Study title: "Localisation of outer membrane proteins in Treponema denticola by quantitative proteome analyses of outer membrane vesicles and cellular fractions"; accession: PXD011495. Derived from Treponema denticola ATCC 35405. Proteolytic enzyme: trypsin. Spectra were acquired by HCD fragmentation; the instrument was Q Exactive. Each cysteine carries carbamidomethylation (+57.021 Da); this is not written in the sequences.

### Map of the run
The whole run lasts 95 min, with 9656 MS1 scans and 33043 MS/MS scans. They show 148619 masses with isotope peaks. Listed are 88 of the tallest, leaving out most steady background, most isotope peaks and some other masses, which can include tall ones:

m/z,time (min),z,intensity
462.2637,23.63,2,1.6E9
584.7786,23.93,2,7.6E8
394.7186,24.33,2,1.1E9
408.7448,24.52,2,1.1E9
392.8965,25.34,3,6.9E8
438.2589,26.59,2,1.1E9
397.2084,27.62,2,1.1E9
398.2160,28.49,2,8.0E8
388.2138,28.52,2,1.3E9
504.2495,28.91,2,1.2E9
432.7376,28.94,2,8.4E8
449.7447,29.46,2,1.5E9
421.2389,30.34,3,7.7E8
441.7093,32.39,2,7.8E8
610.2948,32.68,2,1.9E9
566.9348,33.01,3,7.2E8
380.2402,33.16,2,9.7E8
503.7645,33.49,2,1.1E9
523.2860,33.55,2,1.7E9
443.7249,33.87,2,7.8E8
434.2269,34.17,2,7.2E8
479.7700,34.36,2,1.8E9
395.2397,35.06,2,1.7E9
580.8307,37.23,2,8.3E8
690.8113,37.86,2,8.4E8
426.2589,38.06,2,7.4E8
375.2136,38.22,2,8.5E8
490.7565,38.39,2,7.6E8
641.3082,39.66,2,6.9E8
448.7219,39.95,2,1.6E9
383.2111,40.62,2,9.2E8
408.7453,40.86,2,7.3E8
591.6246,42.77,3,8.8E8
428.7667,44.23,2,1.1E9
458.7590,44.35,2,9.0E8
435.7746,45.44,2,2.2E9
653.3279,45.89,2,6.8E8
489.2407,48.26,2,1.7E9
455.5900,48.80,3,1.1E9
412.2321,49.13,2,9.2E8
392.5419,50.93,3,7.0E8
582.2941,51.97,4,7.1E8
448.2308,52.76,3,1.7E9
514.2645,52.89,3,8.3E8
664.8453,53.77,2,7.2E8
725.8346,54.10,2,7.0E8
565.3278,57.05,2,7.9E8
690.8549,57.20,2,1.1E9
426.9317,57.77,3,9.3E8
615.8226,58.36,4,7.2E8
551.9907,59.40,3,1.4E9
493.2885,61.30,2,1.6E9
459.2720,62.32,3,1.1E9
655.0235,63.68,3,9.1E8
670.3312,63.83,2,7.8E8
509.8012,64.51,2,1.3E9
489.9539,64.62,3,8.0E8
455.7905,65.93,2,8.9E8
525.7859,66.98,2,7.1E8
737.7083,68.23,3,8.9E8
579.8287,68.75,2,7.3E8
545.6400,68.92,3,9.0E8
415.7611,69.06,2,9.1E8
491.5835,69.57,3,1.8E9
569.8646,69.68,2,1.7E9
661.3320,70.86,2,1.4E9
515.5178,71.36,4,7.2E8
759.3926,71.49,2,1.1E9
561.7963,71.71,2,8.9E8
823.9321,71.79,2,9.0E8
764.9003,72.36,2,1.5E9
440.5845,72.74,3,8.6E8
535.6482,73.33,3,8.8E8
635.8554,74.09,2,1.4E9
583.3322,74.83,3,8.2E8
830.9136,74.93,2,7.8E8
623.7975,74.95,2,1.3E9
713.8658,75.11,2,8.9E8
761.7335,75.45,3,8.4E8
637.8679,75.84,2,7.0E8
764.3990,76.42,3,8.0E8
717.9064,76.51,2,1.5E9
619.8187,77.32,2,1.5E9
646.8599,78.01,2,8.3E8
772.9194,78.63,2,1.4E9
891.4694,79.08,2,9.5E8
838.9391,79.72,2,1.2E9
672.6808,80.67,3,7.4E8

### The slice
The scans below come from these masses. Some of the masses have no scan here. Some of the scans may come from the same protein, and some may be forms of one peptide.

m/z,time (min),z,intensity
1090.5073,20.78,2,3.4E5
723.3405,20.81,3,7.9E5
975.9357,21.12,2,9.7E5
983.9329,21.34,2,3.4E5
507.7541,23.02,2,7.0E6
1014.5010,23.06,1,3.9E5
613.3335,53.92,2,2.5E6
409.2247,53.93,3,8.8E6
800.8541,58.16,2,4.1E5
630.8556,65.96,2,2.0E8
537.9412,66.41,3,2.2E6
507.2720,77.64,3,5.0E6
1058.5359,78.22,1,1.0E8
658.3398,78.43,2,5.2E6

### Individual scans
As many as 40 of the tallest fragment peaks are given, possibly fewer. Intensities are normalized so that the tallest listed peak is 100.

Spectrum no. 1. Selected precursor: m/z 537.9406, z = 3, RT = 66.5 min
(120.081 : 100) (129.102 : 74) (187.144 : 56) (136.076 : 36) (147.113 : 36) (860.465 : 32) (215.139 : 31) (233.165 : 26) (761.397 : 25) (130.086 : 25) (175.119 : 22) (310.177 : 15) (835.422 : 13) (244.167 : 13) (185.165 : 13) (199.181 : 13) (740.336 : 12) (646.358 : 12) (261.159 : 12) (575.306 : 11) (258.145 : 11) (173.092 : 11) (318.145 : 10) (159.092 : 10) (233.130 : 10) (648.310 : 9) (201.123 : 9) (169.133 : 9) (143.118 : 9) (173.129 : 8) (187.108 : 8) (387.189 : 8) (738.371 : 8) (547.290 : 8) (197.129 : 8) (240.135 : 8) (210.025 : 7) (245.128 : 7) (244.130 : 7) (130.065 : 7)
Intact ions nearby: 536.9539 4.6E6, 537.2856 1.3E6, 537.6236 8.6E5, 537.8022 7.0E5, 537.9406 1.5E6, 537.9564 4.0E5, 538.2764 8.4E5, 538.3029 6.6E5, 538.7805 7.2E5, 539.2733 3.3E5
Proposed sequence: KDVFGVMPYGIEEK
Match confidence: almost certain, 99%
Alternatives: none in contention
Matched peaks:
120.081  Imm-F
129.102  y1-H2O
130.086  y1-NH3
136.076  Imm-Y
147.113  y1
244.130  b2
258.145  y2-H2O
318.145  internal PYG
387.189  y3-H2O
547.290  b5
575.306  y5
646.358  b6
738.371  y6
835.422  y7

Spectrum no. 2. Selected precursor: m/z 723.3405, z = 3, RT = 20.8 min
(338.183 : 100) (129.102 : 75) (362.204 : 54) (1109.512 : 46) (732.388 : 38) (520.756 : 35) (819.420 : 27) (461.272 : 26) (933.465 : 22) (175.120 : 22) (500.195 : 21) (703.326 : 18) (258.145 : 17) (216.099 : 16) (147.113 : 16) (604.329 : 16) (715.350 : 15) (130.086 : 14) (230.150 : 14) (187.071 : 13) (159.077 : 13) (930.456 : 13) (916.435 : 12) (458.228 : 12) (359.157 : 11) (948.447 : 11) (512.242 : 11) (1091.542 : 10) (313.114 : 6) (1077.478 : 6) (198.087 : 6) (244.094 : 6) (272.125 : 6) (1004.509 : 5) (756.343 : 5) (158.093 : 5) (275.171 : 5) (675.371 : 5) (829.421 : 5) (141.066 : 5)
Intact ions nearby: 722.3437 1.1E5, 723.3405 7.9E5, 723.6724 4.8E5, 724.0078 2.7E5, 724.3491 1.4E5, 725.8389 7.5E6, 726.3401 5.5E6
Proposed sequence: TKGGTAGSSSGGESANSGAE(+14.02)VSQK
Match confidence: highly likely, 90%
Alternatives: none in contention
Matched peaks:
129.102  y1-H2O
130.086  y1-NH3
141.066  internal GT-H2O
147.113  y1
159.077  internal GT
187.071  internal GE
198.087  internal SQ-H2O
216.099  internal SQ
230.150  b2
244.094  internal GGE
258.145  y2-NH3
272.125  internal GAE(+14.02)
275.171  y2
359.157  internal SGAE(+14.02)
362.204  y3
458.228  y9-H2O^2+
461.272  y4
604.329  y5
675.371  y6
732.388  y7
819.420  y8
916.435  y9-NH3
933.465  y9
948.447  b12
1004.509  y10
1077.478  b13
1091.542  y11

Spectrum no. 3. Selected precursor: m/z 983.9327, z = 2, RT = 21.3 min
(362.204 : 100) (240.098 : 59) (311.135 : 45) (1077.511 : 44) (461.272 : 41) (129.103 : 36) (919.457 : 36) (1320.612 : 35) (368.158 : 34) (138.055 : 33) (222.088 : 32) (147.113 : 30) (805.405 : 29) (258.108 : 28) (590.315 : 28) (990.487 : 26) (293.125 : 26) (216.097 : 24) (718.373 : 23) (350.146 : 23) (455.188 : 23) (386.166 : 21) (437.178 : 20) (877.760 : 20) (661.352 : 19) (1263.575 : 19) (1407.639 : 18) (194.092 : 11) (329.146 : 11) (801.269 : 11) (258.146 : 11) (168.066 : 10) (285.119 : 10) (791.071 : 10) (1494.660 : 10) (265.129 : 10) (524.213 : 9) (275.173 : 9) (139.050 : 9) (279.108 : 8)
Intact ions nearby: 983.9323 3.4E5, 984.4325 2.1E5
Compared with scan 2, the neutral mass is about 201.15 Da lighter. The peaks in common include scan 2's y1, y2, y3 and y4.
Proposed sequence: (+42.01)-GGTAGSSSGGESANSGAEVSQK
Match confidence: more likely than not, 75%
Alternatives: none in contention
Matched peaks:
129.103  y1-H2O
139.050  b2-H2O
147.113  y1
216.097  internal SQ
240.098  b3-H2O
258.108  b3
258.146  y2-NH3
275.173  y2
311.135  b4-H2O
329.146  b4
362.204  y3
368.158  b5-H2O
386.166  b5
455.188  b6-H2O
461.272  y4
590.315  y5
661.352  y6
718.373  y7
805.405  y8
990.487  y10
1077.511  y11
1263.575  y13
1320.612  y14
1407.639  y15
1494.660  y16

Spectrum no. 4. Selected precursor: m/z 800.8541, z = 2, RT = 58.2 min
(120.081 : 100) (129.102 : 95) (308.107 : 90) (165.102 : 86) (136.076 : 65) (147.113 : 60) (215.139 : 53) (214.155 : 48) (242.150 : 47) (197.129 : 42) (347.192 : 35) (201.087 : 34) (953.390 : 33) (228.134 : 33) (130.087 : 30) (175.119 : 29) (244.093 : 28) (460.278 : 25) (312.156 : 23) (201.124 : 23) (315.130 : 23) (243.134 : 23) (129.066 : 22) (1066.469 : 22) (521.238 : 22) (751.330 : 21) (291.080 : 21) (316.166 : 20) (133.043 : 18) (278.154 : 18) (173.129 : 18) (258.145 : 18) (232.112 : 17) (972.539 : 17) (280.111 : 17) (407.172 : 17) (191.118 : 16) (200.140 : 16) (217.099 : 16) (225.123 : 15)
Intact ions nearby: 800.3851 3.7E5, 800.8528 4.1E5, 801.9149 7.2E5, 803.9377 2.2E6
Proposed sequence: FCVQISDTENEMK
Match confidence: almost certain, 99%
Alternatives: none in contention
Matched peaks:
120.081  Imm-F
129.102  y1-H2O
130.087  y1-NH3
133.043  Imm-C(cam)
147.113  y1
278.154  y2
280.111  a2
308.107  b2
407.172  b3
521.238  y4
751.330  y6
953.390  y8
1066.469  y9

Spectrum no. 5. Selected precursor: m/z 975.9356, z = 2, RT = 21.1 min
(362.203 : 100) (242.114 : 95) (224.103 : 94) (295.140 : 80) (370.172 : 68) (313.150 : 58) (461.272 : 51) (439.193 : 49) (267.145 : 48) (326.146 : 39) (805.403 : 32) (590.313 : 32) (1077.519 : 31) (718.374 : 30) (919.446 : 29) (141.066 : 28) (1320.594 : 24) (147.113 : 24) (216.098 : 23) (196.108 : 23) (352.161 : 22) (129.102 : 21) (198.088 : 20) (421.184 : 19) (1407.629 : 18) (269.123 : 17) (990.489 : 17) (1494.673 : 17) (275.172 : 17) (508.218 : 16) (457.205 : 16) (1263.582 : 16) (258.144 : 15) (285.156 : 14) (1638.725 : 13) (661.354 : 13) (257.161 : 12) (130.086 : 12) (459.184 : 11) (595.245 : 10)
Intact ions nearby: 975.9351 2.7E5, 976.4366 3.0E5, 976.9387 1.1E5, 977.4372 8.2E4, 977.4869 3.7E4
Relative to scan 2, the neutral mass is about 217.14 Da lighter. The peaks in common include scan 2's y1, y2, y3 and y4.
Proposed sequence: (+26.02)-GGTAGSSSGGESANSGAEVSQK
Match confidence: highly likely, 90%
Alternatives: none in contention
Matched peaks:
129.102  y1-H2O
130.086  y1-NH3
141.066  b2
147.113  y1
198.088  internal SQ-H2O
216.098  internal SQ
224.103  b3-H2O
242.114  b3
257.161  y2-H2O
258.144  y2-NH3
275.172  y2
285.156  a4
295.140  b4-H2O
313.150  b4
352.161  b5-H2O
362.203  y3
370.172  b5
439.193  b6-H2O
457.205  b6
461.272  y4
590.313  y5
661.354  y6
718.374  y7
805.403  y8
919.446  y9
990.489  y10
1077.519  y11
1263.582  y13
1320.594  y14
1407.629  y15
1494.673  y16
1638.725  y18

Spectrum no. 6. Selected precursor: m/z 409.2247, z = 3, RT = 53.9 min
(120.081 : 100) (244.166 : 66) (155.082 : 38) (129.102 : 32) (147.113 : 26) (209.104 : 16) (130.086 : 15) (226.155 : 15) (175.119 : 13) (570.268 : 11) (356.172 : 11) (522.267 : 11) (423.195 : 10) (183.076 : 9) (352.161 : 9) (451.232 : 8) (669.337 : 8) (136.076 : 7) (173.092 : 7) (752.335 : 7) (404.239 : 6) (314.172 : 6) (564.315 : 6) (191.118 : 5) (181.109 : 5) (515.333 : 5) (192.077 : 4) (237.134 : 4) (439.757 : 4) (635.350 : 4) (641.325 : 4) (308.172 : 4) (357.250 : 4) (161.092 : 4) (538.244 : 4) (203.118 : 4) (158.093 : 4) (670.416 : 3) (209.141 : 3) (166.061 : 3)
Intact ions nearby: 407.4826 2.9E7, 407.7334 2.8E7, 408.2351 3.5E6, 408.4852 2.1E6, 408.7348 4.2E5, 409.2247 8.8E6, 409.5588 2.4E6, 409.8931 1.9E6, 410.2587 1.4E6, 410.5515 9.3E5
Proposed sequence: EAFAHVDVIPK
Match confidence: almost certain, 99%
Alternatives: none in contention
Matched peaks:
120.081  Imm-F
129.102  y1-H2O
130.086  y1-NH3
147.113  y1
173.092  a2
181.109  internal AH-CO
183.076  b2-H2O
209.104  internal AH
209.141  internal HV-CO
226.155  y2-H2O
237.134  internal HV
244.166  y2
308.172  internal AHV
314.172  internal VDV
352.161  internal HVD
356.172  internal FAH
357.250  y3
404.239  y7^2+
439.757  y8^2+
451.232  internal HVDV
538.244  b5-H2O
670.416  y6
752.335  b7-H2O

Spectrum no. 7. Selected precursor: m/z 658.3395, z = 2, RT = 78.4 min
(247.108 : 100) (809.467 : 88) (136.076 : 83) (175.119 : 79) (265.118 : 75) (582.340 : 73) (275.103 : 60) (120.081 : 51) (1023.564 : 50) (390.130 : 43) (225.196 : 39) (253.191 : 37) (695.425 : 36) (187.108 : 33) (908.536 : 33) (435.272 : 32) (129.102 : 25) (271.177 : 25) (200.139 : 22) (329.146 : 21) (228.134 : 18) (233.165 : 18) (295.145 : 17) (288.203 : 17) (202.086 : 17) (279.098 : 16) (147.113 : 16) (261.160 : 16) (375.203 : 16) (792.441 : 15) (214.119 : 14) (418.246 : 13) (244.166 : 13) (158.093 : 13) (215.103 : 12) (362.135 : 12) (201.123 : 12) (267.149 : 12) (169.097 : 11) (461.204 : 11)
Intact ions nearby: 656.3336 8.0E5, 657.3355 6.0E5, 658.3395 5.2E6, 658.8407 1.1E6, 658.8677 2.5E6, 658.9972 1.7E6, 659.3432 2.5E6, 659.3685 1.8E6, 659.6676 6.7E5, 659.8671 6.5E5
Proposed sequence: EYDVNIFFIR
Match confidence: almost certain, 99%
Alternatives: none in contention
Matched peaks:
120.081  Imm-F
136.076  Imm-Y
158.093  y1-NH3
175.119  y1
187.108  internal DV-CO
200.139  internal NI-CO
214.119  internal VN
215.103  internal DV
228.134  internal NI
233.165  internal IF-CO
261.160  internal IF
265.118  a2
267.149  internal FF-CO
271.177  y2-NH3
275.103  b2-H2O
279.098  internal YD
288.203  y2
295.145  internal FF
329.146  internal DVN
375.203  internal NIF
390.130  b3-H2O
418.246  y3-NH3
435.272  y3
582.340  y4
695.425  y5
792.441  y6-NH3
809.467  y6
908.536  y7
1023.564  y8

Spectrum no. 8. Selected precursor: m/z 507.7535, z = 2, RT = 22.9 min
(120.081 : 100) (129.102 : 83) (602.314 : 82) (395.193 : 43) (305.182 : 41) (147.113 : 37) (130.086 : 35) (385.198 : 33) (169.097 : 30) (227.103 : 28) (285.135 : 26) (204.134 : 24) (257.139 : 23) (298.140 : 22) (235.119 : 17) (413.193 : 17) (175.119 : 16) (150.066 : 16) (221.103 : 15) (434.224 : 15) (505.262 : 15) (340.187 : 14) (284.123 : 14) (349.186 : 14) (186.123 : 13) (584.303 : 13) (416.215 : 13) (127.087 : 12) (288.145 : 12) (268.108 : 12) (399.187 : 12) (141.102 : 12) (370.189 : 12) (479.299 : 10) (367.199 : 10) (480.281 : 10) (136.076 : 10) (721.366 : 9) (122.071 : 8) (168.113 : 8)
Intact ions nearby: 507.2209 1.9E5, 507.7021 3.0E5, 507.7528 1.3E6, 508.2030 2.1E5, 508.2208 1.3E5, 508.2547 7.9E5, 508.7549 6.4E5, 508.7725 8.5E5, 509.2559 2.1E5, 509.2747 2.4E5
Proposed sequence: GAFHPAETGK
Match confidence: almost certain, 99%
Alternatives: none in contention
Matched peaks:
120.081  Imm-F
129.102  y1-H2O
130.086  y1-NH3
141.102  internal PA-CO
147.113  y1
169.097  internal PA
186.123  y2-H2O
204.134  y2
235.119  internal HP
257.139  internal FH-CO
285.135  internal FH
298.140  internal PAE
305.182  y3
370.189  y7^2+
385.198  a4
399.187  internal PAET
413.193  b4
416.215  y4-H2O
434.224  y4
505.262  y5
584.303  y6-H2O
602.314  y6
721.366  y7-H2O

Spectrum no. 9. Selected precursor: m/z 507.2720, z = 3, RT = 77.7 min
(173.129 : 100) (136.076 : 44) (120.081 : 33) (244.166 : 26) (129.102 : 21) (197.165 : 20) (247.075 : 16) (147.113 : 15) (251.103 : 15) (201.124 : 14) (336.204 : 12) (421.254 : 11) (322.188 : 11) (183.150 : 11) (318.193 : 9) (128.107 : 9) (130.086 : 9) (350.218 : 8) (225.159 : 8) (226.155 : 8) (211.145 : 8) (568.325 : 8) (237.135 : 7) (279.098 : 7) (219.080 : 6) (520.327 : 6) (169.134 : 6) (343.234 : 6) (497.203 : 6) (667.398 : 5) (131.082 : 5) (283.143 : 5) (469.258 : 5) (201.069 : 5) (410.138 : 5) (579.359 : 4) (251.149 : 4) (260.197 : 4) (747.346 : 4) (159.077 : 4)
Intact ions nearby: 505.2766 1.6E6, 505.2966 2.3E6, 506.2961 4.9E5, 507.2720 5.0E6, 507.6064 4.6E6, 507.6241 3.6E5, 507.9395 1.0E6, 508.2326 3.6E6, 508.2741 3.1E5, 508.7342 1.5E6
Proposed sequence: SLMDYFAIHVVPK
Match confidence: highly likely, 90%
Alternatives: none in contention
Matched peaks:
120.081  Imm-F
129.102  y1-H2O
130.086  y1-NH3
136.076  Imm-Y
147.113  y1
173.129  a2
201.124  b2
219.080  internal MD-CO
226.155  y2-H2O
237.135  internal HV
244.166  y2
247.075  internal MD
251.103  internal DY-CO
251.149  internal IH
279.098  internal DY
322.188  internal AIH
336.204  internal HVV
343.234  y3
350.218  internal IHV
410.138  internal MDY
421.254  internal AIHV
469.258  internal FAIH
497.203  internal DYFA
579.359  y5

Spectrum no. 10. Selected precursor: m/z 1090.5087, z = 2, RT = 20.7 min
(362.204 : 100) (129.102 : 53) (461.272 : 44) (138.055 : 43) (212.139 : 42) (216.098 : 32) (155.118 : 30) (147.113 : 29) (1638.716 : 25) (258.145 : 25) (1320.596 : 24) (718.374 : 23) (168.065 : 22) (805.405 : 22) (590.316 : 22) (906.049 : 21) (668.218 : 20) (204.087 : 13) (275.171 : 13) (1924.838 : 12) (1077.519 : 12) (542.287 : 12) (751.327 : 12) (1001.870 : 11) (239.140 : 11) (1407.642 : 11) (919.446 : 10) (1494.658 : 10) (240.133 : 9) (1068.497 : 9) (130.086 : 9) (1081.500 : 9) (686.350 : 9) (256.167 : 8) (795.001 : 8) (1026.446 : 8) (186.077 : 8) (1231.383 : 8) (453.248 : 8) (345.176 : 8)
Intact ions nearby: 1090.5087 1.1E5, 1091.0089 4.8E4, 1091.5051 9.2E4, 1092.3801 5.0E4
Relative to scan 5, this peptide measures about 229.15 Da heavier. The peaks in common include scan 5's y7, y8, y9, y11, y14, y15, y16 and y18. Moved by the same mass: that scan's b4 to 542.287 (b6 here), b6 to 686.350 (b8 here).
Proposed sequence: (+26.02)-TKGGTAGSSSGGESANSGAEVSQK
Match confidence: highly likely, 85%
Alternatives: none in contention
Matched peaks:
129.102  y1-H2O
130.086  y1-NH3
147.113  y1
216.098  internal SQ
239.140  b2-NH3
256.167  b2
258.145  y2-NH3
275.171  y2
345.176  y3-NH3
362.204  y3
453.248  b5-H2O
461.272  y4
542.287  b6
590.316  y5
686.350  b8
718.374  y7
751.327  b18-H2O^2+
805.405  y8
919.446  y9
1077.519  y11
1081.500  p-H2O^2+
1320.596  y14
1407.642  y15
1494.658  y16
1638.716  y18
1924.838  y22

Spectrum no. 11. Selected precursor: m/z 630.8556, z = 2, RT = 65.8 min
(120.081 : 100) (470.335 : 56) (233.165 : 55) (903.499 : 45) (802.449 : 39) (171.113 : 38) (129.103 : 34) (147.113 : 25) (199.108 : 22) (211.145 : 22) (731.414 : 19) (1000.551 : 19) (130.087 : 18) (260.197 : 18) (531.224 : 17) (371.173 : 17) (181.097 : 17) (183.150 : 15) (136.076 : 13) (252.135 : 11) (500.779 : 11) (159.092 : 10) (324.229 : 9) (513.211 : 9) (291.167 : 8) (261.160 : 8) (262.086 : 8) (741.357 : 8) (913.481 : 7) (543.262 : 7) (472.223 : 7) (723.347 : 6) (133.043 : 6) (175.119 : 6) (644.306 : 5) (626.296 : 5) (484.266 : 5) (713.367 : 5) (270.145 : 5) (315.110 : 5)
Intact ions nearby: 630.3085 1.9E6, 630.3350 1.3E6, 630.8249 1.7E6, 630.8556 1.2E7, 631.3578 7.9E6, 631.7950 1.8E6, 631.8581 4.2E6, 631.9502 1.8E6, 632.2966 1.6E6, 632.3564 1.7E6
Proposed sequence: FLPTATCPLIK
Match confidence: almost certain, 98%
Alternatives: none in contention
Matched peaks:
120.081  Imm-F
129.103  y1-H2O
130.087  y1-NH3
133.043  Imm-C(cam)
147.113  y1
171.113  internal PT-CO
181.097  internal PT-H2O
183.150  internal LP-CO
199.108  internal PT
211.145  internal LP
233.165  a2
252.135  internal PTA-H2O
260.197  y2
261.160  b2
262.086  internal TC
270.145  internal PTA
324.229  internal PLI
371.173  internal CPL
470.335  y4
472.223  internal TCPL
500.779  y9^2+
531.224  internal PTATC
731.414  y6
802.449  y7
903.499  y8
1000.551  y9

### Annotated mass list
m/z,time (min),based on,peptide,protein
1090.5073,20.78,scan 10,(+26.02)-TKGGTAGSSSGGESANSGAEVSQK,pntB
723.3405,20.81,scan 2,TKGGTAGSSSGGESANSGAE(+14.02)VSQK,pntB
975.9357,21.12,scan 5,(+26.02)-GGTAGSSSGGESANSGAEVSQK,pntB
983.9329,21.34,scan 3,(+42.01)-GGTAGSSSGGESANSGAEVSQK (uncertain),"pntB, if the peptide is right"
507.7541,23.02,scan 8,GAFHPAETGK,Metallo-beta-lactamase family protein (Q73QI1)
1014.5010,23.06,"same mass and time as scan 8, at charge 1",GAFHPAETGK,Metallo-beta-lactamase family protein (Q73QI1)
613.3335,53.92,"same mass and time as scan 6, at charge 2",EAFAHVDVIPK,Metallo-beta-lactamase family protein (Q73QI1)
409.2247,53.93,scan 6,EAFAHVDVIPK,Metallo-beta-lactamase family protein (Q73QI1)
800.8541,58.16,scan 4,FCVQISDTENEMK,Uncharacterized protein (Q73N49)
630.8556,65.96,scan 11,FLPTATCPLIK,"(R)-2-hydroxyglutaryl-CoA dehydratase, beta subunit, putative (Q73QQ4)"
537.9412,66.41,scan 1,KDVFGVMPYGIEEK,Uncharacterized protein (Q73N49)
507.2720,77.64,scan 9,SLMDYFAIHVVPK,Metallo-beta-lactamase family protein (Q73QI1)
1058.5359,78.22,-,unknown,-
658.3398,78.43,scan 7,EYDVNIFFIR,Metallo-beta-lactamase family protein (Q73QI1)

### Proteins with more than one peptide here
- Scans 1 and 4: 2 peptides of Uncharacterized protein (TDE_1307, Q73N49). These scans cover residues 83-95 and 279-292 of its 495 residues.
- Scans 2, 5 and 10: 2 peptides of proton-translocating NAD(P)(+) transhydrogenase (pntB, Q73NG4). These scans cover residues 487-510 of its 682 residues. Scan 3 may belong here too.
- Scans 6, 7, 8 and 9: 4 peptides of Metallo-beta-lactamase family protein (TDE_0462, Q73QI1). These scans cover residues 2-14, 20-29, 39-48 and 240-250 of its 269 residues.